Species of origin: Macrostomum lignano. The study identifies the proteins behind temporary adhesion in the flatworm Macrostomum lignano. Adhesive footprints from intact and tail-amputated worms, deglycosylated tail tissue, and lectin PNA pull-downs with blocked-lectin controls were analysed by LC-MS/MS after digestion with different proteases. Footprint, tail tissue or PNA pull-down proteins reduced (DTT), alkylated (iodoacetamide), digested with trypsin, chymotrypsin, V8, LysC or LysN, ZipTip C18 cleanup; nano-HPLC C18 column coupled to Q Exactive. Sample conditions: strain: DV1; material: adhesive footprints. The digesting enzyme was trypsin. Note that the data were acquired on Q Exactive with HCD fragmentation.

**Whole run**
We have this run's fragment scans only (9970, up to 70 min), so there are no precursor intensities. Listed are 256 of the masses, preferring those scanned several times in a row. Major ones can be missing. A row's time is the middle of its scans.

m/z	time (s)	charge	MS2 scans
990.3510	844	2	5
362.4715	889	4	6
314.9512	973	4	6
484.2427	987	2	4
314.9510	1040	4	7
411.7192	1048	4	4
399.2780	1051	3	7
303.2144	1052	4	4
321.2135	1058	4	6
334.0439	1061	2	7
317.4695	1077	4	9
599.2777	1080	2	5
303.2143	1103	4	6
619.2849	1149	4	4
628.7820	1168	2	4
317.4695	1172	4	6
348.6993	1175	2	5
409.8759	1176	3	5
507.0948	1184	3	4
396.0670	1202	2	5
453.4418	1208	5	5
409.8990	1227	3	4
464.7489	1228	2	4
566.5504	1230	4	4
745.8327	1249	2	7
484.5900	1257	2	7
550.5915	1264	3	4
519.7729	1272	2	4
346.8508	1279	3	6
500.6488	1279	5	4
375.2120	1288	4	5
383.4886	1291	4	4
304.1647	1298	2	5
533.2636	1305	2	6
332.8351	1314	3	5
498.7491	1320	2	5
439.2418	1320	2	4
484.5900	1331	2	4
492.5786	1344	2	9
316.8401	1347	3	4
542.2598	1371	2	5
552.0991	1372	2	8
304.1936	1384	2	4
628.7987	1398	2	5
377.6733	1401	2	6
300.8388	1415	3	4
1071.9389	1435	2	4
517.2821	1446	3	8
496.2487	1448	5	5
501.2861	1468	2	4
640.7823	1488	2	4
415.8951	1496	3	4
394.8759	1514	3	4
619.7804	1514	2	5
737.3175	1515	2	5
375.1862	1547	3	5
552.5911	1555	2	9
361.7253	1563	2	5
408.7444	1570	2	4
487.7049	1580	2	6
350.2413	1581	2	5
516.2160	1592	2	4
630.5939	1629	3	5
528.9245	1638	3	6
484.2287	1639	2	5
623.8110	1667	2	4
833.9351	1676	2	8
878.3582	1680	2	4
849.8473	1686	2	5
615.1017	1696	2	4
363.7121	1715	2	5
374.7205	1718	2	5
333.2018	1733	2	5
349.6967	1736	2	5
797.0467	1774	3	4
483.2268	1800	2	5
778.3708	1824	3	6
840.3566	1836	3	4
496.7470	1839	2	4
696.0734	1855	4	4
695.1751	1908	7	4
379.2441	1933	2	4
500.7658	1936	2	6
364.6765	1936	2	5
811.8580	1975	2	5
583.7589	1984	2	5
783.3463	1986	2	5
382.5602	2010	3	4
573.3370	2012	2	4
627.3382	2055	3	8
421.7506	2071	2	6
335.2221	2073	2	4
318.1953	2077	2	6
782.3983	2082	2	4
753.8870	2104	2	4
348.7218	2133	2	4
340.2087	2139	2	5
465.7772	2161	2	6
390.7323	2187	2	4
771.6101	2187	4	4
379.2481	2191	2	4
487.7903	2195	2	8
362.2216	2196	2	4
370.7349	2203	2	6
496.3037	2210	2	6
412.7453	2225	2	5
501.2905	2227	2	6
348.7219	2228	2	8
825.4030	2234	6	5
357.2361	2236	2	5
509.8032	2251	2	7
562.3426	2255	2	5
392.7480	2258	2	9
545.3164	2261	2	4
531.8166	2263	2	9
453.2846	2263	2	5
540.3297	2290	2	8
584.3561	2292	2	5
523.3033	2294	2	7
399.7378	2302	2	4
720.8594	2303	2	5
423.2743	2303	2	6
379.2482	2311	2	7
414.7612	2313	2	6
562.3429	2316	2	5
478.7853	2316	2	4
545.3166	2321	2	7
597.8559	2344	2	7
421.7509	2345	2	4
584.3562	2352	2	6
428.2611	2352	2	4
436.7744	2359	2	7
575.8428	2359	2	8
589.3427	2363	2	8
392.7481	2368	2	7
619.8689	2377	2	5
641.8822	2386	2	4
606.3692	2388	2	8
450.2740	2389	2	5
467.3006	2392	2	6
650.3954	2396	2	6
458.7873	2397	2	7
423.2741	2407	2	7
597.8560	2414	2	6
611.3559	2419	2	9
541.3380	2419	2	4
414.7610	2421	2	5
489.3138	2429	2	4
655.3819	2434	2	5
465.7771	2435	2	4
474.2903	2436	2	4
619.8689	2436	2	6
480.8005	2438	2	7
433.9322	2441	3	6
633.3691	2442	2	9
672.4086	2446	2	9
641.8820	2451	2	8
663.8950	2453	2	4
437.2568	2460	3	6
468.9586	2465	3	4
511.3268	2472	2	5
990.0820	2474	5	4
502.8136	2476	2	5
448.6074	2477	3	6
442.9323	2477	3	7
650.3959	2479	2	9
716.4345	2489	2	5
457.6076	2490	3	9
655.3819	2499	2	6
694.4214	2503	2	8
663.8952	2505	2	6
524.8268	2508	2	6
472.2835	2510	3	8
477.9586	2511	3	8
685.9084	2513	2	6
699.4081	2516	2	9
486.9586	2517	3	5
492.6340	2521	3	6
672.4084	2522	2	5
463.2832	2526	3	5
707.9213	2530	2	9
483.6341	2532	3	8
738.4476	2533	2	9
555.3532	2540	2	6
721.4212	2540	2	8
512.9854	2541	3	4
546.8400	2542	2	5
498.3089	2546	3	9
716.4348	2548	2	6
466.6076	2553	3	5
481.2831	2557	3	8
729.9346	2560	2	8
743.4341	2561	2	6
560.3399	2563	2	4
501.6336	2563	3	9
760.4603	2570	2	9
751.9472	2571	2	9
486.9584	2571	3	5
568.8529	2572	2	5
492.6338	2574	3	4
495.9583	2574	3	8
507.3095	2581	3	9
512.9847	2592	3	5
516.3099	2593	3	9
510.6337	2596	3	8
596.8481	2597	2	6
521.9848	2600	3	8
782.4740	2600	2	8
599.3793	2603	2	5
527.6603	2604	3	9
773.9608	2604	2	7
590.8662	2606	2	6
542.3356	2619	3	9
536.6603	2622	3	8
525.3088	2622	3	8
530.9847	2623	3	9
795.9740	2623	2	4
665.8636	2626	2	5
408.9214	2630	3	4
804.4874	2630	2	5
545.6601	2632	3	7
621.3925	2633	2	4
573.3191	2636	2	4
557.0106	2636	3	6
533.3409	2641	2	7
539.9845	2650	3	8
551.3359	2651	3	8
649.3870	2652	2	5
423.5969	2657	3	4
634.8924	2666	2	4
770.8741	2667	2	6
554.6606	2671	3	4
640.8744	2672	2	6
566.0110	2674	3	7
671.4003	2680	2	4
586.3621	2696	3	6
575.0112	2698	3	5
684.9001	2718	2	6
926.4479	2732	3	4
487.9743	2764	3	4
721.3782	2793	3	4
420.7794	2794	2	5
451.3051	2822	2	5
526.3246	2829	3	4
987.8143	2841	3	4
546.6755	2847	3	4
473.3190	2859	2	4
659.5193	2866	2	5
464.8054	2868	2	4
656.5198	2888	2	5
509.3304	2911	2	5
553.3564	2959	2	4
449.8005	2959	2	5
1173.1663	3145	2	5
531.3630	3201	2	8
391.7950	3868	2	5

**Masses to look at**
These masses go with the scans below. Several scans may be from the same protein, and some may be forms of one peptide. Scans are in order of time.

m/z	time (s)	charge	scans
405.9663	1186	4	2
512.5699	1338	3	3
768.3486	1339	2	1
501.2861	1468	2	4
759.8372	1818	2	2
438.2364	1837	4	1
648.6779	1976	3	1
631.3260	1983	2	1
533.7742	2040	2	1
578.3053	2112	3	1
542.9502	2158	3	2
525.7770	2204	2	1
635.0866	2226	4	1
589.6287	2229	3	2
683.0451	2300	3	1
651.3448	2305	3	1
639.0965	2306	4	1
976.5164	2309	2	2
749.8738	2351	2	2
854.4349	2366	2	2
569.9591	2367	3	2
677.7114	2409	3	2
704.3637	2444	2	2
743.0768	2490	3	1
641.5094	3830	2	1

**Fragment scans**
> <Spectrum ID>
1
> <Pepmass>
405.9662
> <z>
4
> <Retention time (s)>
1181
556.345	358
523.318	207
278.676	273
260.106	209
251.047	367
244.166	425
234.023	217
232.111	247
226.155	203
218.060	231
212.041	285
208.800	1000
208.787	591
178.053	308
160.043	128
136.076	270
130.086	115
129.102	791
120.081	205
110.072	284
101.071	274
Hits:
* GC[Carbamidomethyl]VC[Carbamidomethyl]VPRHVPSKPK | fairly high, 90%
Source protein: VWFA domain-containing protein (BOX15_Mlig011403g2, A0A267FF17)
Ion assignments: [(110.072, "H immonium"), (129.102, "y(1)-18"), (130.086, "y(1)-17"), (218.060, "b(2)"), (226.155, "y(2)-18"), (244.166, "y(2)"), (278.676, "y(5)^2"), (523.318, "y(9)^2"), (556.345, "y(5)")]

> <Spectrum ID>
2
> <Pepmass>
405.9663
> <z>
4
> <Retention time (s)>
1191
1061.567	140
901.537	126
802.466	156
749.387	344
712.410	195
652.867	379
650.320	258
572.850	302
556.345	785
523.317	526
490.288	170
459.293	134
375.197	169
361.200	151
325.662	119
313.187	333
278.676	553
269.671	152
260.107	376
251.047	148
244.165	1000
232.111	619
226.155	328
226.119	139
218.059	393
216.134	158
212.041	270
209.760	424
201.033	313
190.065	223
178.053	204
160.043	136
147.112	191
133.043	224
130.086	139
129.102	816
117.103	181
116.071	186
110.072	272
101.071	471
Same precursor as scan 1 and at about the same time. Recurring here: that scan's b(2), y(2), y(5), y(5)^2 and y(9)^2.
Hits:
* GC[Carbamidomethyl]VC[Carbamidomethyl]VPRHVPSKPK | high, 99%
Source protein: VWFA domain-containing protein (BOX15_Mlig011403g2, A0A267FF17)
Ion assignments: [(110.072, "H immonium"), (129.102, "y(1)-18"), (130.086, "y(1)-17"), (133.043, "C(cam) immonium"), (147.112, "y(1)"), (190.065, "a(2)"), (216.134, "internal SK"), (218.059, "b(2)"), (226.155, "y(2)-18"), (232.111, "internal C[Carbamidomethyl]V-28"), (244.165, "y(2)"), (260.107, "internal C[Carbamidomethyl]V"), (269.671, "y(5)-18^2"), (278.676, "y(5)^2"), (313.187, "internal PSK"), (459.293, "y(4)"), (490.288, "internal VPRH"), (523.317, "y(9)^2"), (556.345, "y(5)"), (572.850, "y(10)^2"), (652.867, "y(11)^2")]

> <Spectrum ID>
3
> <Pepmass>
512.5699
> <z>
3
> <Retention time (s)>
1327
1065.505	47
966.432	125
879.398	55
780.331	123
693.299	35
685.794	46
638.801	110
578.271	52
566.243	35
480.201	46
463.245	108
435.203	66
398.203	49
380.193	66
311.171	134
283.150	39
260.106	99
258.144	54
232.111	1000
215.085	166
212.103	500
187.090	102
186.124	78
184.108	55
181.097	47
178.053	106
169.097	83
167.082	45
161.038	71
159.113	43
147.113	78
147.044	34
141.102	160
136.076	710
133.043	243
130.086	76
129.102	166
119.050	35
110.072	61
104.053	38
Hits:
* C[Carbamidomethyl]VPNVSVSDDC[Carbamidomethyl]RK | high, 99%
Source protein: VWFA domain-containing protein (BOX15_Mlig011403g2, A0A267FF17)
Ion assignments: [(129.102, "y(1)-18"), (130.086, "y(1)-17"), (133.043, "a(1)"), (147.113, "y(1)"), (184.108, "internal PN-28"), (212.103, "internal PN"), (232.111, "a(2)"), (260.106, "b(2)"), (311.171, "internal VPN"), (398.203, "internal PNVS"), (463.245, "y(3)"), (578.271, "y(4)"), (638.801, "y(11)^2"), (693.299, "y(5)"), (780.331, "y(6)"), (879.398, "y(7)"), (966.432, "y(8)"), (1065.505, "y(9)")]

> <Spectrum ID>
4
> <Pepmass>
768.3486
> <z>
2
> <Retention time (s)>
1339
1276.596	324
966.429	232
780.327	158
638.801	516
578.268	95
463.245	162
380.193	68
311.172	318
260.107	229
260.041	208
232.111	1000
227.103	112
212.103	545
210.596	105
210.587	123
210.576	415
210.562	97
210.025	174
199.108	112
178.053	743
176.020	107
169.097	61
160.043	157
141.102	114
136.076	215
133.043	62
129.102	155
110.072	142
The same neutral mass as scan 3, at another charge and at about the same time. Recurring here: that scan's b(2), y(3), y(4), y(6), y(8) and y(11)^2.
Hits:
* C[Carbamidomethyl]VPNVSVSDDC[Carbamidomethyl]RK | fairly high, 90%
Source protein: VWFA domain-containing protein (BOX15_Mlig011403g2, A0A267FF17)
Ion assignments: [(129.102, "y(1)-18"), (133.043, "a(1)"), (212.103, "internal PN"), (232.111, "a(2)"), (260.107, "b(2)"), (311.172, "internal VPN"), (463.245, "y(3)"), (578.268, "y(4)"), (638.801, "y(11)^2"), (780.327, "y(6)"), (966.429, "y(8)"), (1276.596, "y(11)")]

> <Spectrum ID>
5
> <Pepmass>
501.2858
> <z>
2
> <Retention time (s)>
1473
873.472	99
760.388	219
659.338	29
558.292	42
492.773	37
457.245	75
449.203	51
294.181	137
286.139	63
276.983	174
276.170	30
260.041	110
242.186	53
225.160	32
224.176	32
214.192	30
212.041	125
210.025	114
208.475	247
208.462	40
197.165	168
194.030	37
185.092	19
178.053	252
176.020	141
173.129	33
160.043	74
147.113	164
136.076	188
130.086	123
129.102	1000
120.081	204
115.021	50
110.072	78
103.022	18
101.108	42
Hits:
* KITTTYFK | high, 99%
Source protein: a variant or close relative of VWFA domain-containing protein (BOX15_Mlig011403g2, A0A267FF17)
Ion assignments: [(101.108, "a(1)"), (120.081, "F immonium"), (129.102, "y(1)-18"), (130.086, "y(1)-17"), (136.076, "Y immonium"), (147.113, "y(1)"), (214.192, "a(2)"), (224.176, "b(2)-18"), (225.160, "b(2)-17"), (242.186, "b(2)"), (276.170, "y(2)-18"), (294.181, "y(2)"), (457.245, "y(3)"), (492.773, "precursor-17^2"), (558.292, "y(4)"), (659.338, "y(5)"), (760.388, "y(6)"), (873.472, "y(7)")]

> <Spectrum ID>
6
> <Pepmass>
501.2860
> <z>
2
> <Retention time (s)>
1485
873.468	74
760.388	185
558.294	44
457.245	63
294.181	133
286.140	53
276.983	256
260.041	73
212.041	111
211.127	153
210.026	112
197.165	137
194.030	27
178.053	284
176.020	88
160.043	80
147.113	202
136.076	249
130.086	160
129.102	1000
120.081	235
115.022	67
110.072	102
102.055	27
The same precursor as scan 5 and at about the same time. Shared peaks include that scan's y(1), y(2), y(3), y(4), y(6) and y(7).
Hits:
* KITTTYFK | high, 99%
Source protein: a variant or close relative of VWFA domain-containing protein (BOX15_Mlig011403g2, A0A267FF17)
Ion assignments: [(120.081, "F immonium"), (129.102, "y(1)-18"), (130.086, "y(1)-17"), (136.076, "Y immonium"), (147.113, "y(1)"), (294.181, "y(2)"), (457.245, "y(3)"), (558.294, "y(4)"), (760.388, "y(6)"), (873.468, "y(7)")]

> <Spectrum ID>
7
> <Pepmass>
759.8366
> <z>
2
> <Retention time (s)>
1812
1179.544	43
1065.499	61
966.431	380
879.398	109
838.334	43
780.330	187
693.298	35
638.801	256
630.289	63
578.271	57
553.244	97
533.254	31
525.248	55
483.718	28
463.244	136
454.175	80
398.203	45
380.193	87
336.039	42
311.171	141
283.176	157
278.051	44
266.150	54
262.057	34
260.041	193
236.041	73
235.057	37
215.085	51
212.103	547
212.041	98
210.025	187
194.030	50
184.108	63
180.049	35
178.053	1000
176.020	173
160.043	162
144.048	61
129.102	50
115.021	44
Compared with scan 4, this peptide measures about 17.02 Da lighter. Recurring here: that scan's y(3), y(4), y(6), y(8) and y(11)^2.
Hits:
* C[Pyro-carbamidomethyl]VPNVSVSDDC[Carbamidomethyl]RK | medium, 75%
Source protein: VWFA domain-containing protein (BOX15_Mlig011403g2, A0A267FF17), if the peptide is right
Ion assignments: [(129.102, "y(1)-18"), (215.085, "a(2)"), (311.171, "internal VPN"), (398.203, "internal PNVS"), (454.175, "b(4)"), (463.244, "y(3)"), (483.718, "y(8)^2"), (525.248, "a(5)"), (533.254, "y(9)^2"), (553.244, "b(5)"), (578.271, "y(4)"), (630.289, "y(11)-17^2"), (638.801, "y(11)^2"), (693.298, "y(5)"), (780.330, "y(6)"), (879.398, "y(7)"), (966.431, "y(8)"), (1065.499, "y(9)"), (1179.544, "y(10)")]

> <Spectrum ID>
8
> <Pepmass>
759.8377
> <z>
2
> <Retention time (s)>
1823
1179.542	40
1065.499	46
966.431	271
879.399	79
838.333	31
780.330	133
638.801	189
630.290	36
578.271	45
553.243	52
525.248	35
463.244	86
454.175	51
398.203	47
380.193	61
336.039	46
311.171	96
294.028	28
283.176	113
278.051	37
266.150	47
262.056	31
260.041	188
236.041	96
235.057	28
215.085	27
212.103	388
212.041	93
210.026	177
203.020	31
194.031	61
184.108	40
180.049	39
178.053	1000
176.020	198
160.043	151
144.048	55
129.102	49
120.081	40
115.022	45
Relative to scan 4, the neutral mass is about 17.02 Da lighter. Shared peaks include scan 4's y(3), y(4), y(6), y(8) and y(11)^2.
Hits:
* C[Pyro-carbamidomethyl]VPNVSVSDDC[Carbamidomethyl]RK | medium, 75%
Source protein: VWFA domain-containing protein (BOX15_Mlig011403g2, A0A267FF17), if the peptide is right
Ion assignments: [(129.102, "y(1)-18"), (215.085, "a(2)"), (311.171, "internal VPN"), (398.203, "internal PNVS"), (454.175, "b(4)"), (463.244, "y(3)"), (525.248, "a(5)"), (553.243, "b(5)"), (578.271, "y(4)"), (630.290, "y(11)-17^2"), (638.801, "y(11)^2"), (780.330, "y(6)"), (879.399, "y(7)"), (966.431, "y(8)"), (1065.499, "y(9)"), (1179.542, "y(10)")]

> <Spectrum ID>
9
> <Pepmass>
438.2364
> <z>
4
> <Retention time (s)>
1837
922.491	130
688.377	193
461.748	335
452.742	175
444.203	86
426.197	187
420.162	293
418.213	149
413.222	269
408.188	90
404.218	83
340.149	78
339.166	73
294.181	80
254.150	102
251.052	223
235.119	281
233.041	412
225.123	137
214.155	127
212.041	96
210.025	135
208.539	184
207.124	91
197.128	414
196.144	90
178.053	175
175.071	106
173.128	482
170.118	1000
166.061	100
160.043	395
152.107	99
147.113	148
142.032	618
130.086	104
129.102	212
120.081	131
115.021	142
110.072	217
Hits:
* QLDSIATVPHGIHSFK | fairly high, 90%
Source protein: a variant or close relative of VWFA domain-containing protein (BOX15_Mlig011403g2, A0A267FF17)
Ion assignments: [(110.072, "H immonium"), (120.081, "F immonium"), (129.102, "y(1)-18"), (130.086, "y(1)-17"), (147.113, "y(1)"), (214.155, "a(2)"), (225.123, "b(2)-17"), (294.181, "y(2)"), (339.166, "b(3)-18"), (340.149, "b(3)-17"), (404.218, "y(7)-18^2"), (413.222, "y(7)^2"), (426.197, "b(4)-18"), (452.742, "y(8)-18^2"), (461.748, "y(8)^2"), (688.377, "y(6)"), (922.491, "y(8)")]

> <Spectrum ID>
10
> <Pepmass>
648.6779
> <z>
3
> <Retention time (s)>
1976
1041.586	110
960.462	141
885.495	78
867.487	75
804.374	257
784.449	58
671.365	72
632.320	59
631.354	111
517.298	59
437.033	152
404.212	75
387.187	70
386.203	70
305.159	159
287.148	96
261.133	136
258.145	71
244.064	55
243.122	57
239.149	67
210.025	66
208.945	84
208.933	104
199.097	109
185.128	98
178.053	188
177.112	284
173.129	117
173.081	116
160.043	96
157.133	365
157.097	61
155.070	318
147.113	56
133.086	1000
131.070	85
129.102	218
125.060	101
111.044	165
Hits:
* ALGC[Carbamidomethyl]RIITVGVGDDIQEK | high, 99%
Source protein: a variant or close relative of VWFA domain-containing protein (BOX15_Mlig011403g2, A0A267FF17)
Ion assignments: [(129.102, "y(1)-18"), (147.113, "y(1)"), (157.133, "a(2)"), (185.128, "b(2)"), (258.145, "y(2)-18"), (386.203, "y(3)-18"), (387.187, "y(3)-17"), (404.212, "y(3)"), (517.298, "y(4)"), (632.320, "y(5)"), (671.365, "b(6)"), (784.449, "b(7)"), (804.374, "y(7)"), (867.487, "b(8)-18"), (885.495, "b(8)"), (960.462, "y(9)"), (1041.586, "b(10)")]

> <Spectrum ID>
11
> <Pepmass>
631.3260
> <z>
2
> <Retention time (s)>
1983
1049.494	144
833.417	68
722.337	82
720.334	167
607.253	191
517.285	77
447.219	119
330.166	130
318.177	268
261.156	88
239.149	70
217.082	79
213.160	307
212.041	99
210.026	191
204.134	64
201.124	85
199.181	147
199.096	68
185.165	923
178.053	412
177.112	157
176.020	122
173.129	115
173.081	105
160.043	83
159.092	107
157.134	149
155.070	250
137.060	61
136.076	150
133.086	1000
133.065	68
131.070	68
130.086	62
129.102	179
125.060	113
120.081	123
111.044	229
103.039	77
Hits:
* VITDILC[Carbamidomethyl]E[Carbamidomethyl]GGK | medium, 65%
Source protein: VWFA domain-containing protein (BOX15_Mlig011403g2, A0A267FF17), if the peptide is right
Ion assignments: [(129.102, "y(1)-18"), (130.086, "y(1)-17"), (185.165, "a(2)"), (204.134, "y(2)"), (213.160, "b(2)"), (261.156, "y(3)"), (330.166, "internal ITD"), (447.219, "y(4)"), (607.253, "y(5)"), (720.334, "y(6)"), (833.417, "y(7)"), (1049.494, "y(9)")]

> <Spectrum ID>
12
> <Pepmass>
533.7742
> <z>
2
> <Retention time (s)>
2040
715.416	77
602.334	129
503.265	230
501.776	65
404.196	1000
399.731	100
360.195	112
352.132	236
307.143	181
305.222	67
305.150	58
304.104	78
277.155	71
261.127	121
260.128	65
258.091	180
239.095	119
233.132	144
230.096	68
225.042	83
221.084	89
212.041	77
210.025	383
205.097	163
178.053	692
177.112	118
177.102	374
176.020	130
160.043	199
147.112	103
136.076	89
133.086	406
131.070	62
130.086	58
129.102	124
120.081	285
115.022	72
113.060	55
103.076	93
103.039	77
Hits:
* GFM[Oxidation]LVVPC[Carbamidomethyl]K | high, 99%
Source protein: VWFA domain-containing protein (BOX15_Mlig011403g2, A0A267FF17)
Ion assignments: [(120.081, "F immonium"), (129.102, "y(1)-18"), (130.086, "y(1)-17"), (147.112, "y(1)"), (177.102, "a(2)"), (205.097, "b(2)"), (230.096, "internal PC[Carbamidomethyl]-28"), (233.132, "internal M[Oxidation]L-28"), (258.091, "internal PC[Carbamidomethyl]"), (261.127, "internal M[Oxidation]L"), (307.143, "y(2)"), (352.132, "b(3)"), (360.195, "internal M[Oxidation]LV"), (404.196, "y(3)"), (501.776, "precursor-64^2"), (503.265, "y(4)"), (602.334, "y(5)"), (715.416, "y(6)")]

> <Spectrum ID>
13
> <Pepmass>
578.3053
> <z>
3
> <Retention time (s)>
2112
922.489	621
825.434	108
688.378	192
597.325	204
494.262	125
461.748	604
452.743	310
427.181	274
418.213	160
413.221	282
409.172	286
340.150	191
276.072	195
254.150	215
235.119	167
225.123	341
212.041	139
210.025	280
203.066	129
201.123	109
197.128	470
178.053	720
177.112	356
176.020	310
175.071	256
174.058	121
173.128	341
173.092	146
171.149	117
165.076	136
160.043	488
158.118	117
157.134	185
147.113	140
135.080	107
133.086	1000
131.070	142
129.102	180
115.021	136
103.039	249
Relative to scan 9, this peptide measures about 17.02 Da lighter. The peaks in common include that scan's y(1), y(6), y(7)^2, y(8) and y(8)^2.
Hits:
* [Gln->pyro-Glu]-QLDSIATVPHGIHSFK | high, 99%
Source protein: a variant or close relative of VWFA domain-containing protein (BOX15_Mlig011403g2, A0A267FF17)
Ion assignments: [(129.102, "y(1)-18"), (147.113, "y(1)"), (197.128, "a(2)"), (225.123, "b(2)"), (340.150, "b(3)"), (409.172, "b(4)-18"), (413.221, "y(7)^2"), (427.181, "b(4)"), (452.743, "y(8)-18^2"), (461.748, "y(8)^2"), (597.325, "y(11)^2"), (688.378, "y(6)"), (825.434, "y(7)"), (922.489, "y(8)")]

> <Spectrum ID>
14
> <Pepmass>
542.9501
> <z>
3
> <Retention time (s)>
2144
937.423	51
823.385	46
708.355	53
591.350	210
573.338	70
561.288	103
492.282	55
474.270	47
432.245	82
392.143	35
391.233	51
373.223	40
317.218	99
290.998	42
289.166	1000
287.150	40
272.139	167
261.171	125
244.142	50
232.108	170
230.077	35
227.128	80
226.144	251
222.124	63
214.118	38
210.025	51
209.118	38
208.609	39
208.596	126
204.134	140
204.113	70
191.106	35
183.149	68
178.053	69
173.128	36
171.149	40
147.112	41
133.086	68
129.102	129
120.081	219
Hits:
* KYVTVVNDFEDLGK | high, 99%
Source protein: VWFA domain-containing protein (BOX15_Mlig011403g2, A0A267FF17)
Ion assignments: [(120.081, "F immonium"), (129.102, "y(1)-18"), (147.112, "y(1)"), (204.134, "y(2)"), (272.139, "y(5)-18^2"), (317.218, "y(3)"), (373.223, "b(3)-18"), (391.233, "b(3)"), (392.143, "internal DFE"), (432.245, "y(4)"), (474.270, "b(4)-18"), (492.282, "b(4)"), (561.288, "y(5)"), (573.338, "b(5)-18"), (591.350, "b(5)"), (708.355, "y(6)"), (823.385, "y(7)"), (937.423, "y(8)")]

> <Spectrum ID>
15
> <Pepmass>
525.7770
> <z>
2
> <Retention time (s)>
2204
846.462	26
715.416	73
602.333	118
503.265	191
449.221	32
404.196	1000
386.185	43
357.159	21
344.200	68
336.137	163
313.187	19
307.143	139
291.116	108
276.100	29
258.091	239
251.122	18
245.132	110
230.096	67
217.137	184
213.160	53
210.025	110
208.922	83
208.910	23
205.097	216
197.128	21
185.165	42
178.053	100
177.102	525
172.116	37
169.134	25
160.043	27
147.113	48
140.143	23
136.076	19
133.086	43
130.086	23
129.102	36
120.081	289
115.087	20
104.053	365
Against scan 12, the neutral mass is about 15.99 Da lighter. Shared peaks include that scan's b(2), y(1), y(2), y(3), y(4), y(5) and y(6). Shifted by that mass: that scan's b(3) to 336.137.
Hits:
* GFMLVVPC[Carbamidomethyl]K | high, 99%
Source protein: VWFA domain-containing protein (BOX15_Mlig011403g2, A0A267FF17)
Ion assignments: [(104.053, "M immonium"), (120.081, "F immonium"), (129.102, "y(1)-18"), (130.086, "y(1)-17"), (147.113, "y(1)"), (169.134, "internal VP-28"), (177.102, "a(2)"), (185.165, "internal LV-28"), (197.128, "internal VP"), (205.097, "b(2)"), (213.160, "internal LV"), (217.137, "internal ML-28"), (230.096, "internal PC[Carbamidomethyl]-28"), (245.132, "internal ML"), (258.091, "internal PC[Carbamidomethyl]"), (307.143, "y(2)"), (336.137, "b(3)"), (344.200, "internal MLV"), (357.159, "internal VPC[Carbamidomethyl]"), (386.185, "y(3)-18"), (404.196, "y(3)"), (449.221, "b(4)"), (503.265, "y(4)"), (602.333, "y(5)"), (715.416, "y(6)"), (846.462, "y(7)")]

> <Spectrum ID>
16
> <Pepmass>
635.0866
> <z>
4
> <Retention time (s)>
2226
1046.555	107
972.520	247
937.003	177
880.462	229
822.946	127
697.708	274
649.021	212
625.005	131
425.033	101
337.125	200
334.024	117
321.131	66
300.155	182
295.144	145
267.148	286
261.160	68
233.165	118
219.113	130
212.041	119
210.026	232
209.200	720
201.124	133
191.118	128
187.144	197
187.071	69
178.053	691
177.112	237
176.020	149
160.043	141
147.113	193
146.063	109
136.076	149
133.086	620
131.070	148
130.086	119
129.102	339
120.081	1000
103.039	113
Hits:
* ADIFFALDSSHSVGRRNFAVVTK | fairly high, 90%
Source protein: VWFA domain-containing protein (BOX15_Mlig011403g2, A0A267FF17)
Ion assignments: [(120.081, "F immonium"), (129.102, "y(1)-18"), (130.086, "y(1)-17"), (147.113, "y(1)"), (187.071, "b(2)"), (300.155, "b(3)"), (625.005, "y(17)^3"), (697.708, "y(19)^3"), (822.946, "y(15)^2"), (937.003, "y(17)^2"), (972.520, "y(18)^2")]

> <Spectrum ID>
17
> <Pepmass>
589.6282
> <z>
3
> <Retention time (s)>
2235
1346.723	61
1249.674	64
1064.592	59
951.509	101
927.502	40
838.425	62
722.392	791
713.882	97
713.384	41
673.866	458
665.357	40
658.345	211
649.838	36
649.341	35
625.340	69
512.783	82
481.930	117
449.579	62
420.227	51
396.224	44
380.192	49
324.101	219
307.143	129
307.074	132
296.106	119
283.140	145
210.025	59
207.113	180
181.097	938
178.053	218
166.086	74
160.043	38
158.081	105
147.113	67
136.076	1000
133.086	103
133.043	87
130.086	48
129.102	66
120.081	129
Hits:
* YC[Carbamidomethyl]PPGQILFRDIC[Carbamidomethyl]K | high, 99%
Source protein: VWFA domain-containing protein (BOX15_Mlig011403g2, A0A267FF17)
Ion assignments: [(120.081, "F immonium"), (129.102, "y(1)-18"), (130.086, "y(1)-17"), (133.043, "C(cam) immonium"), (136.076, "Y immonium"), (147.113, "y(1)"), (283.140, "internal PGQ"), (296.106, "a(2)"), (307.143, "y(2)"), (324.101, "b(2)"), (380.192, "internal PPGQ"), (396.224, "internal PGQI"), (420.227, "y(3)"), (449.579, "y(11)^3"), (481.930, "y(12)^3"), (625.340, "y(10)^2"), (665.357, "y(11)-17^2"), (673.866, "y(11)^2"), (713.384, "y(12)-18^2"), (713.882, "y(12)-17^2"), (722.392, "y(12)^2"), (838.425, "y(6)"), (951.509, "y(7)"), (1064.592, "y(8)"), (1249.674, "y(10)"), (1346.723, "y(11)")]

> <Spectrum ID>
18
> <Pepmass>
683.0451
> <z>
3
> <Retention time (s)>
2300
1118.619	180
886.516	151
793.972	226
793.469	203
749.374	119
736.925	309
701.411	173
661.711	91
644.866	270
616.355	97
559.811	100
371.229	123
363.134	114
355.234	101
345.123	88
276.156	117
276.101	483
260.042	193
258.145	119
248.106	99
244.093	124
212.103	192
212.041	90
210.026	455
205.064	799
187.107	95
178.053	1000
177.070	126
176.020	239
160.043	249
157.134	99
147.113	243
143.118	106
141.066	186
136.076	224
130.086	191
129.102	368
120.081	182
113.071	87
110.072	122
Hits:
* M[Oxidation]GASVLALGIGTGISRSALEK | high, 99%
Source protein: VWFA domain-containing protein (BOX15_Mlig011403g2, A0A267FF17)
Ion assignments: [(129.102, "y(1)-18"), (130.086, "y(1)-17"), (141.066, "b(2)-64"), (147.113, "y(1)"), (177.070, "a(2)"), (187.107, "internal SV"), (205.064, "b(2)"), (212.103, "b(3)-64"), (248.106, "a(3)"), (258.145, "y(2)-18"), (276.101, "b(3)"), (276.156, "y(2)"), (345.123, "b(4)-18"), (355.234, "internal LALG"), (363.134, "b(4)"), (371.229, "y(3)-18"), (559.811, "y(11)^2"), (616.355, "y(12)^2"), (644.866, "y(13)^2"), (661.711, "precursor-64^3"), (701.411, "y(14)^2"), (736.925, "y(15)^2"), (793.469, "y(16)^2"), (793.972, "y(16)^2 M+1"), (886.516, "y(18)^2"), (1118.619, "y(11)")]

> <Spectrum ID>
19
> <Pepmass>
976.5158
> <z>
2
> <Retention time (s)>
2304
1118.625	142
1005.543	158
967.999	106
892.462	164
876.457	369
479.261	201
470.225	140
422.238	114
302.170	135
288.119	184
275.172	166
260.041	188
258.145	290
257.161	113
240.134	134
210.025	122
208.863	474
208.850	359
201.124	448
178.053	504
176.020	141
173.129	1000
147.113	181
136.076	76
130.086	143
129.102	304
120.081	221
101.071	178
Hits:
* TVTGEAFQLIREQGFQK | high, 99%
Source protein: VWFA domain-containing protein (BOX15_Mlig011403g2, A0A267FF17)
Ion assignments: [(101.071, "Q immonium"), (120.081, "F immonium"), (129.102, "y(1)-18"), (130.086, "y(1)-17"), (147.113, "y(1)"), (173.129, "a(2)"), (201.124, "b(2)"), (257.161, "y(2)-18"), (258.145, "y(2)-17"), (275.172, "y(2)"), (288.119, "internal TGE"), (302.170, "b(3)"), (422.238, "y(3)"), (470.225, "b(5)-18"), (479.261, "y(4)"), (876.457, "y(15)^2"), (892.462, "y(7)"), (967.999, "precursor-17^2"), (1005.543, "y(8)"), (1118.625, "y(9)")]

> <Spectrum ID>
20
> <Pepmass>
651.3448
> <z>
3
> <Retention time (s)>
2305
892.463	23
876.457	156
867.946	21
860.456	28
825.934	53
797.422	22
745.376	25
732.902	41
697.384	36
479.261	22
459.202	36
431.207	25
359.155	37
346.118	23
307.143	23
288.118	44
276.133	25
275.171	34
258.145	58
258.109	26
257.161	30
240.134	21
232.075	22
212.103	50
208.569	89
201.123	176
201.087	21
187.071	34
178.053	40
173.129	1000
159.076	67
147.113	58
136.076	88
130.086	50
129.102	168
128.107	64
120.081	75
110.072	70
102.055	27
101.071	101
Same neutral mass as scan 19, in a different charge state and at about the same time. The peaks in common include scan 19's b(2), y(1), y(2), y(4), y(7) and y(15)^2.
Hits:
* TVTGEAFQLIREQGFQK | high, 99%
Source protein: VWFA domain-containing protein (BOX15_Mlig011403g2, A0A267FF17)
Ion assignments: [(101.071, "Q immonium"), (102.055, "E immonium"), (120.081, "F immonium"), (129.102, "y(1)-18"), (130.086, "y(1)-17"), (147.113, "y(1)"), (159.076, "internal TG"), (173.129, "a(2)"), (187.071, "internal GE"), (201.087, "internal EA"), (201.123, "b(2)"), (240.134, "y(4)^2"), (257.161, "y(2)-18"), (258.109, "internal EQ"), (258.145, "y(2)-17"), (275.171, "y(2)"), (276.133, "internal FQ"), (288.118, "internal TGE"), (359.155, "internal TGEA"), (479.261, "y(4)"), (697.384, "y(11)^2"), (732.902, "y(12)^2"), (797.422, "y(13)^2"), (825.934, "y(14)^2"), (867.946, "y(15)-17^2"), (876.457, "y(15)^2"), (892.463, "y(7)")]

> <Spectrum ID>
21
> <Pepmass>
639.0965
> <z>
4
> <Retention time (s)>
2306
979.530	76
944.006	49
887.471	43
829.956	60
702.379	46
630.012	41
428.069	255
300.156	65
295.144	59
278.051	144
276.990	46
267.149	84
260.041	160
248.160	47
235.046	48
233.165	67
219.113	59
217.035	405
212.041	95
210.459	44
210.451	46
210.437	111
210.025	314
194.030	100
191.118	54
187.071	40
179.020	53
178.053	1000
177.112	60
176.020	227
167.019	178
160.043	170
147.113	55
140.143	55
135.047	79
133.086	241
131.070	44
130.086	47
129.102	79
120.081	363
Hits:
* ADIFFALDSSHSVGRRNFALVTK isolated at M+2 | fairly high, 90%
Source protein: a variant or close relative of VWFA domain-containing protein (BOX15_Mlig011403g2, A0A267FF17)
Ion assignments: [(120.081, "F immonium"), (129.102, "y(1)-18"), (130.086, "y(1)-17"), (147.113, "y(1)"), (187.071, "b(2)"), (248.160, "y(2)"), (300.156, "b(3)"), (702.379, "y(19)^3"), (829.956, "y(15)^2"), (887.471, "y(16)^2"), (944.006, "y(17)^2"), (979.530, "y(18)^2")]

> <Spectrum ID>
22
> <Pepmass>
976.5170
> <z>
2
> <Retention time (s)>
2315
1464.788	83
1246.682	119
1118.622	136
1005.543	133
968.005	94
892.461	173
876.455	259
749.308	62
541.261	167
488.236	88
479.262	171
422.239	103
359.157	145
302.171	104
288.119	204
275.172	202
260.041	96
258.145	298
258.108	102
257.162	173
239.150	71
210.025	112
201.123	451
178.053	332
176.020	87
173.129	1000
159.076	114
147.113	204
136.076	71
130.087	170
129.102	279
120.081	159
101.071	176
The same precursor as scan 19 and at about the same time. The peaks in common include that scan's y(1), y(2), y(3), y(4), y(7), y(8), y(9) and y(15)^2.
Hits:
* TVTGEAFQLIREQGFQK | high, 99%
Source protein: VWFA domain-containing protein (BOX15_Mlig011403g2, A0A267FF17)
Ion assignments: [(101.071, "Q immonium"), (120.081, "F immonium"), (129.102, "y(1)-18"), (130.087, "y(1)-17"), (147.113, "y(1)"), (159.076, "internal TG"), (173.129, "a(2)"), (201.123, "b(2)"), (257.162, "y(2)-18"), (258.108, "internal EQ"), (258.145, "y(2)-17"), (275.172, "y(2)"), (288.119, "internal TGE"), (302.171, "b(3)"), (359.157, "internal TGEA"), (422.239, "y(3)"), (479.262, "y(4)"), (488.236, "b(5)"), (541.261, "b(6)-18"), (876.455, "y(15)^2"), (892.461, "y(7)"), (968.005, "precursor-17^2"), (1005.543, "y(8)"), (1118.622, "y(9)"), (1246.682, "y(10)"), (1464.788, "y(12)")]

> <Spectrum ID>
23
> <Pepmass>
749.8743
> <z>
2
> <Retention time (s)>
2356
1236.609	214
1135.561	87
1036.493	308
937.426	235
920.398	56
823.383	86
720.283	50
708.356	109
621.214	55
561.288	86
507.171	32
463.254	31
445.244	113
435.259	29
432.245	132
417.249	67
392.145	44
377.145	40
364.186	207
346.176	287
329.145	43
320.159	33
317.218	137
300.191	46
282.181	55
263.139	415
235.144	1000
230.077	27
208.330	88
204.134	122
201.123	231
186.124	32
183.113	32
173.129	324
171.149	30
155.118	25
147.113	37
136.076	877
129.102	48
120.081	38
Compared with scan 14, the neutral mass is about 128.09 Da lighter. The peaks in common include that scan's y(1), y(2), y(3), y(4), y(5), y(6), y(7) and y(8). Shifted by that mass: that scan's b(3) to 263.139 (b(2) here), b(4) to 364.186 (b(3) here), b(5) to 463.254 (b(4) here).
Hits:
* YVTVVNDFEDLGK | high, 99%
Source protein: VWFA domain-containing protein (BOX15_Mlig011403g2, A0A267FF17)
Ion assignments: [(120.081, "F immonium"), (129.102, "y(1)-18"), (136.076, "Y immonium"), (147.113, "y(1)"), (173.129, "internal VT-28"), (183.113, "internal VT-18"), (186.124, "y(2)-18"), (201.123, "internal VT"), (204.134, "y(2)"), (230.077, "internal ND"), (235.144, "a(2)"), (263.139, "b(2)"), (300.191, "y(3)-17"), (317.218, "y(3)"), (329.145, "internal VND"), (346.176, "b(3)-18"), (364.186, "b(3)"), (377.145, "internal NDF"), (392.145, "internal DFE"), (432.245, "y(4)"), (435.259, "a(4)"), (445.244, "b(4)-18"), (463.254, "b(4)"), (507.171, "internal DFED"), (561.288, "y(5)"), (708.356, "y(6)"), (823.383, "y(7)"), (920.398, "y(8)-17"), (937.426, "y(8)"), (1036.493, "y(9)"), (1135.561, "y(10)"), (1236.609, "y(11)")]

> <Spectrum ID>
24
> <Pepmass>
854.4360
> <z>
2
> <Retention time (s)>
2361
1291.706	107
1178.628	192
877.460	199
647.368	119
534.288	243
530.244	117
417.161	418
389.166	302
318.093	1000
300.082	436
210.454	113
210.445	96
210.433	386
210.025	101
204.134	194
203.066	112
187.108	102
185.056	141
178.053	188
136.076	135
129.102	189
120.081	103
Hits:
* DSDVLSTLTEISKDGK | high, 99%
Source protein: VWFA domain-containing protein (BOX15_Mlig011403g2, A0A267FF17)
Ion assignments: [(129.102, "y(1)-18"), (185.056, "b(2)-18"), (187.108, "y(2)-17"), (203.066, "b(2)"), (204.134, "y(2)"), (300.082, "b(3)-18"), (318.093, "b(3)"), (389.166, "a(4)"), (417.161, "b(4)"), (530.244, "b(5)"), (534.288, "y(5)"), (647.368, "y(6)"), (877.460, "y(8)"), (1178.628, "y(11)"), (1291.706, "y(12)")]

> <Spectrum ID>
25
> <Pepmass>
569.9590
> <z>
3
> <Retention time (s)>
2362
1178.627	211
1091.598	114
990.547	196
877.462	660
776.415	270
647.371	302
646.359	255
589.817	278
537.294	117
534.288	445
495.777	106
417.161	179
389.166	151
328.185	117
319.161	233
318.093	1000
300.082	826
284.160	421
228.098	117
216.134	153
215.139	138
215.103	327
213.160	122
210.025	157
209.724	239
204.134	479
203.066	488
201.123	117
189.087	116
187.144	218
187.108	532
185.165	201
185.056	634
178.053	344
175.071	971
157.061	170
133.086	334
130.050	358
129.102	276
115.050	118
Same neutral mass as scan 24, in a different charge state and at about the same time. The peaks in common include that scan's b(2), b(3), b(4), y(2), y(5), y(6), y(8) and y(11).
Hits:
* DSDVLSTLTEISKDGK | high, 99%
Source protein: VWFA domain-containing protein (BOX15_Mlig011403g2, A0A267FF17)
Ion assignments: [(129.102, "y(1)-18"), (175.071, "a(2)"), (185.056, "b(2)-18"), (185.165, "internal VL-28"), (187.108, "y(2)-17"), (187.144, "internal TL-28"), (189.087, "internal ST"), (201.123, "internal LS"), (203.066, "b(2)"), (204.134, "y(2)"), (213.160, "internal VL"), (215.103, "internal DV"), (215.139, "internal TL"), (216.134, "internal SK"), (300.082, "b(3)-18"), (318.093, "b(3)"), (319.161, "y(3)"), (328.185, "internal DVL"), (389.166, "a(4)"), (417.161, "b(4)"), (495.777, "y(9)^2"), (534.288, "y(5)"), (537.294, "y(10)-18^2"), (589.817, "y(11)^2"), (646.359, "y(12)^2"), (647.371, "y(6)"), (776.415, "y(7)"), (877.462, "y(8)"), (990.547, "y(9)"), (1091.598, "y(10)"), (1178.627, "y(11)")]

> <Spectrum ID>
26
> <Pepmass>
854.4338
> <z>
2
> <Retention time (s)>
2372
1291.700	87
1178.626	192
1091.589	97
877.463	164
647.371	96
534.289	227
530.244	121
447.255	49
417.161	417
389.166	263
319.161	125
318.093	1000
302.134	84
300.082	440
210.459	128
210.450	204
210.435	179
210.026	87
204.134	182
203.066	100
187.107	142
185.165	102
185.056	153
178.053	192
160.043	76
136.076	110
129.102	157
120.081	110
The same neutral mass as scan 25, at another charge and at about the same time. Recurring here: that scan's b(4), y(2), y(3), y(5), y(6), y(8), y(10) and y(11).
Hits:
* DSDVLSTLTEISKDGK | high, 99%
Source protein: VWFA domain-containing protein (BOX15_Mlig011403g2, A0A267FF17)
Ion assignments: [(129.102, "y(1)-18"), (185.056, "b(2)-18"), (187.107, "y(2)-17"), (203.066, "b(2)"), (204.134, "y(2)"), (300.082, "b(3)-18"), (302.134, "y(3)-17"), (318.093, "b(3)"), (319.161, "y(3)"), (389.166, "a(4)"), (417.161, "b(4)"), (447.255, "y(4)"), (530.244, "b(5)"), (534.289, "y(5)"), (647.371, "y(6)"), (877.463, "y(8)"), (1091.589, "y(10)"), (1178.626, "y(11)"), (1291.700, "y(12)")]

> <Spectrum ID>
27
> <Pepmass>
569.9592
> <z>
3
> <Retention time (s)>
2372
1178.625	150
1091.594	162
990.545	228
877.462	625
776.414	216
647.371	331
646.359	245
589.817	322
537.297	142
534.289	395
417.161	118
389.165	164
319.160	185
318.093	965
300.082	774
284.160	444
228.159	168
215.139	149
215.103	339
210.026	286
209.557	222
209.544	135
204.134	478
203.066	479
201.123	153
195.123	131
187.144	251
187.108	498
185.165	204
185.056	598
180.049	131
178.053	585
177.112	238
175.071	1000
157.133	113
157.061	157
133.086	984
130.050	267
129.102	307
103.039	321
The same precursor as scan 25 and at about the same time. Shared peaks include that scan's y(6), y(7), y(8), y(9), y(10), y(11), y(11)^2 and y(12)^2.
Hits:
* DSDVLSTLTEISKDGK | high, 99%
Source protein: VWFA domain-containing protein (BOX15_Mlig011403g2, A0A267FF17)
Ion assignments: [(129.102, "y(1)-18"), (175.071, "a(2)"), (185.056, "b(2)-18"), (187.108, "y(2)-17"), (187.144, "internal TL-28"), (201.123, "internal LS"), (203.066, "b(2)"), (204.134, "y(2)"), (215.103, "internal DV"), (215.139, "internal TL"), (300.082, "b(3)-18"), (318.093, "b(3)"), (319.160, "y(3)"), (389.165, "a(4)"), (417.161, "b(4)"), (534.289, "y(5)"), (537.297, "y(10)-18^2"), (589.817, "y(11)^2"), (646.359, "y(12)^2"), (647.371, "y(6)"), (776.414, "y(7)"), (877.462, "y(8)"), (990.545, "y(9)"), (1091.594, "y(10)"), (1178.625, "y(11)")]

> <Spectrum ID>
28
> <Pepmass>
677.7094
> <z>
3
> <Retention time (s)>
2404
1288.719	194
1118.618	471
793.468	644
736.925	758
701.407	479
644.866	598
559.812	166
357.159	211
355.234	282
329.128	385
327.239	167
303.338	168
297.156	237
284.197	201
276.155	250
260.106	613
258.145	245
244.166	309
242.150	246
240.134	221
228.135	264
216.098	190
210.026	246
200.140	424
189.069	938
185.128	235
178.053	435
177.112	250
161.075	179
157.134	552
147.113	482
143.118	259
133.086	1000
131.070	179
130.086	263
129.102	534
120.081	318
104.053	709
Against scan 18, the neutral mass is about 16.01 Da lighter. Shared peaks include that scan's y(1), y(2), y(11), y(11)^2, y(13)^2, y(14)^2, y(15)^2 and y(16)^2.
Hits:
* MGASVLALGIGTGISRSALEK | fairly high, 90%
Source protein: VWFA domain-containing protein (BOX15_Mlig011403g2, A0A267FF17)
Ion assignments: [(104.053, "M immonium"), (129.102, "y(1)-18"), (130.086, "y(1)-17"), (147.113, "y(1)"), (157.134, "internal LA-28"), (161.075, "a(2)"), (185.128, "internal LA"), (189.069, "b(2)"), (216.098, "internal GAS"), (228.135, "internal GIG"), (242.150, "internal ALG"), (258.145, "y(2)-18"), (260.106, "b(3)"), (276.155, "y(2)"), (284.197, "internal VLA"), (329.128, "b(4)-18"), (355.234, "internal LALG"), (559.812, "y(11)^2"), (644.866, "y(13)^2"), (701.407, "y(14)^2"), (736.925, "y(15)^2"), (793.468, "y(16)^2"), (1118.618, "y(11)"), (1288.719, "y(13)")]

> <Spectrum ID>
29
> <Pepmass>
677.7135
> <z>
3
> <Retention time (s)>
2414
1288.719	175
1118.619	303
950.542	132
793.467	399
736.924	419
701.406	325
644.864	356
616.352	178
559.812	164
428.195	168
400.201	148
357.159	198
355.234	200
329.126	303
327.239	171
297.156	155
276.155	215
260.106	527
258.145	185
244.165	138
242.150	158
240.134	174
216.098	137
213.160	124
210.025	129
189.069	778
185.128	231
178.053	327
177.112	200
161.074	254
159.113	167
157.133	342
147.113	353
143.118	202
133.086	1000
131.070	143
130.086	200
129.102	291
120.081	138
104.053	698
Same precursor as scan 28 and at about the same time. Recurring here: that scan's y(2), y(11), y(11)^2, y(13), y(13)^2, y(14)^2, y(15)^2 and y(16)^2.
Hits:
* MGASVLALGIGTGISRSALEK | high, 99%
Source protein: VWFA domain-containing protein (BOX15_Mlig011403g2, A0A267FF17)
Ion assignments: [(104.053, "M immonium"), (129.102, "y(1)-18"), (130.086, "y(1)-17"), (147.113, "y(1)"), (157.133, "internal LA-28"), (161.074, "a(2)"), (185.128, "internal LA"), (189.069, "b(2)"), (213.160, "internal VL"), (216.098, "internal GAS"), (242.150, "internal ALG"), (258.145, "y(2)-18"), (260.106, "b(3)"), (276.155, "y(2)"), (329.126, "b(4)-18"), (355.234, "internal LALG"), (428.195, "b(5)-18"), (559.812, "y(11)^2"), (616.352, "y(12)^2"), (644.864, "y(13)^2"), (701.406, "y(14)^2"), (736.924, "y(15)^2"), (793.467, "y(16)^2"), (950.542, "y(20)^2"), (1118.619, "y(11)"), (1288.719, "y(13)")]

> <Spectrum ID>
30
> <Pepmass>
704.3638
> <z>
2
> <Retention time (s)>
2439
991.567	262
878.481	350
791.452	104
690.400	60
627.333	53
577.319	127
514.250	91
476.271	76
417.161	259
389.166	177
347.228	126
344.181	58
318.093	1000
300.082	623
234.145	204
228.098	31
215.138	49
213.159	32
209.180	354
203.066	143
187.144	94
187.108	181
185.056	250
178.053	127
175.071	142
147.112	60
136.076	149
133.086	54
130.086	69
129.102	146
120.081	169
Relative to scan 26, the neutral mass is about 300.14 Da lighter. Shared peaks include that scan's b(2), b(3) and b(4). Moved by the same mass: scan 26's y(4) to 147.112 (y(1) here), y(5) to 234.145 (y(2) here), y(6) to 347.228 (y(3) here), y(8) to 577.319 (y(5) here), y(10) to 791.452 (y(7) here).
Hits:
* DSDVLSTLTEISK | high, 99%
Source protein: VWFA domain-containing protein (BOX15_Mlig011403g2, A0A267FF17)
Ion assignments: [(129.102, "y(1)-18"), (130.086, "y(1)-17"), (147.112, "y(1)"), (175.071, "a(2)"), (185.056, "b(2)-18"), (187.144, "internal TL-28"), (203.066, "b(2)"), (213.159, "internal VL"), (215.138, "internal TL"), (234.145, "y(2)"), (300.082, "b(3)-18"), (318.093, "b(3)"), (344.181, "internal LTE"), (347.228, "y(3)"), (389.166, "a(4)"), (417.161, "b(4)"), (476.271, "y(4)"), (577.319, "y(5)"), (690.400, "y(6)"), (791.452, "y(7)"), (878.481, "y(8)"), (991.567, "y(9)")]

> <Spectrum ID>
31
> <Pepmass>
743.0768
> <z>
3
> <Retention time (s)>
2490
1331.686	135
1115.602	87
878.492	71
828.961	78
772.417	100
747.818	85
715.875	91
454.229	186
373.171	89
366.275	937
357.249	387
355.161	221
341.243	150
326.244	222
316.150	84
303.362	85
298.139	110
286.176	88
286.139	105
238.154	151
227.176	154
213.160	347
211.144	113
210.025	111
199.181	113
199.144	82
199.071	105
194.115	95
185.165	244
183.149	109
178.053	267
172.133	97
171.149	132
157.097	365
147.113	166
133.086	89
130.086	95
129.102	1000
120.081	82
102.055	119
Hits:
* GVESVVILVTDGASNSKVDPIK | high, 99%
Source protein: a variant or close relative of VWFA domain-containing protein (BOX15_Mlig011403g2, A0A267FF17)
Ion assignments: [(102.055, "E immonium"), (129.102, "a(2)"), (130.086, "y(1)-17"), (147.113, "y(1)"), (157.097, "b(2)"), (171.149, "internal VV-28"), (183.149, "internal PI-28"), (185.165, "internal VI-28"), (199.144, "internal VV"), (199.181, "internal IL-28"), (211.144, "internal PI"), (213.160, "internal VI"), (227.176, "internal IL"), (286.139, "b(3)"), (286.176, "y(5)^2"), (298.139, "internal VES-18"), (316.150, "internal VES"), (326.244, "internal VIL"), (355.161, "b(4)-18"), (357.249, "y(3)"), (373.171, "b(4)"), (454.229, "b(5)-18"), (715.875, "y(14)^2"), (772.417, "y(15)^2"), (828.961, "y(16)^2"), (1115.602, "y(11)"), (1331.686, "y(13)")]

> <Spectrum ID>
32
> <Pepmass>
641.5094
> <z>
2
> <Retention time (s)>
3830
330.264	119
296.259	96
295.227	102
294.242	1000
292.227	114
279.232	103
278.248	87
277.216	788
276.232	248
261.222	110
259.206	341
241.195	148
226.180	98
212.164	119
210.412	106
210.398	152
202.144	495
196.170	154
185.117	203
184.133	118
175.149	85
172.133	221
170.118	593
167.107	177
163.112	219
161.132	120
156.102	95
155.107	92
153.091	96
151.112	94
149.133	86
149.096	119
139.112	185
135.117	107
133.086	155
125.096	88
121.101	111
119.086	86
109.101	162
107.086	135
Hits: no peptide assigned

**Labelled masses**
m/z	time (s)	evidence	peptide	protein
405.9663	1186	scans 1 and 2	GC[Carbamidomethyl]VC[Carbamidomethyl]VPRHVPSKPK	VWFA domain-containing protein (A0A267FF17)
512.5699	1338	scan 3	C[Carbamidomethyl]VPNVSVSDDC[Carbamidomethyl]RK	VWFA domain-containing protein (A0A267FF17)
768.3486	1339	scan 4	C[Carbamidomethyl]VPNVSVSDDC[Carbamidomethyl]RK	VWFA domain-containing protein (A0A267FF17)
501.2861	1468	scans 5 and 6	KITTTYFK	a variant or close relative of VWFA domain-containing protein (A0A267FF17)
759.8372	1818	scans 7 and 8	C[Pyro-carbamidomethyl]VPNVSVSDDC[Carbamidomethyl]RK (uncertain)	VWFA domain-containing protein (A0A267FF17), if the peptide is right
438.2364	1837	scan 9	QLDSIATVPHGIHSFK	a variant or close relative of VWFA domain-containing protein (A0A267FF17)
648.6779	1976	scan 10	ALGC[Carbamidomethyl]RIITVGVGDDIQEK	a variant or close relative of VWFA domain-containing protein (A0A267FF17)
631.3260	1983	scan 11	VITDILC[Carbamidomethyl]E[Carbamidomethyl]GGK (uncertain)	VWFA domain-containing protein (A0A267FF17), if the peptide is right
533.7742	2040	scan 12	GFM[Oxidation]LVVPC[Carbamidomethyl]K	VWFA domain-containing protein (A0A267FF17)
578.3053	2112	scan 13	[Gln->pyro-Glu]-QLDSIATVPHGIHSFK	a variant or close relative of VWFA domain-containing protein (A0A267FF17)
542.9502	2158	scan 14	KYVTVVNDFEDLGK	VWFA domain-containing protein (A0A267FF17)
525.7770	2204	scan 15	GFMLVVPC[Carbamidomethyl]K	VWFA domain-containing protein (A0A267FF17)
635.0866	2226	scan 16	ADIFFALDSSHSVGRRNFAVVTK	VWFA domain-containing protein (A0A267FF17)
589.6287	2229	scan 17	YC[Carbamidomethyl]PPGQILFRDIC[Carbamidomethyl]K	VWFA domain-containing protein (A0A267FF17)
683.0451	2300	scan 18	M[Oxidation]GASVLALGIGTGISRSALEK	VWFA domain-containing protein (A0A267FF17)
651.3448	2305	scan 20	TVTGEAFQLIREQGFQK	VWFA domain-containing protein (A0A267FF17)
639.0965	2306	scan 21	ADIFFALDSSHSVGRRNFALVTK isolated at M+2	a variant or close relative of VWFA domain-containing protein (A0A267FF17)
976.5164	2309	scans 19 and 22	TVTGEAFQLIREQGFQK	VWFA domain-containing protein (A0A267FF17)
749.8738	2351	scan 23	YVTVVNDFEDLGK	VWFA domain-containing protein (A0A267FF17)
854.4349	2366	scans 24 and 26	DSDVLSTLTEISKDGK	VWFA domain-containing protein (A0A267FF17)
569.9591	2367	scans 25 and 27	DSDVLSTLTEISKDGK	VWFA domain-containing protein (A0A267FF17)
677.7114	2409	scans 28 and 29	MGASVLALGIGTGISRSALEK	VWFA domain-containing protein (A0A267FF17)
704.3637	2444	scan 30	DSDVLSTLTEISK	VWFA domain-containing protein (A0A267FF17)
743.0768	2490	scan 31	GVESVVILVTDGASNSKVDPIK	a variant or close relative of VWFA domain-containing protein (A0A267FF17)
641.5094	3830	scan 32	unknown	-

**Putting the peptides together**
- Scans 1, 2, 3, 4, 5, 6, 9, 10, 12, 13, 14, 15, 16, 17, 18, 19, 20, 21, 22, 23, 24, 25, 26, 27, 28, 29, 30 and 31: 16 peptides of VWFA domain-containing protein (BOX15_Mlig011403g2, A0A267FF17) or of its close relatives. Scans 7, 8 and 11 may belong here too.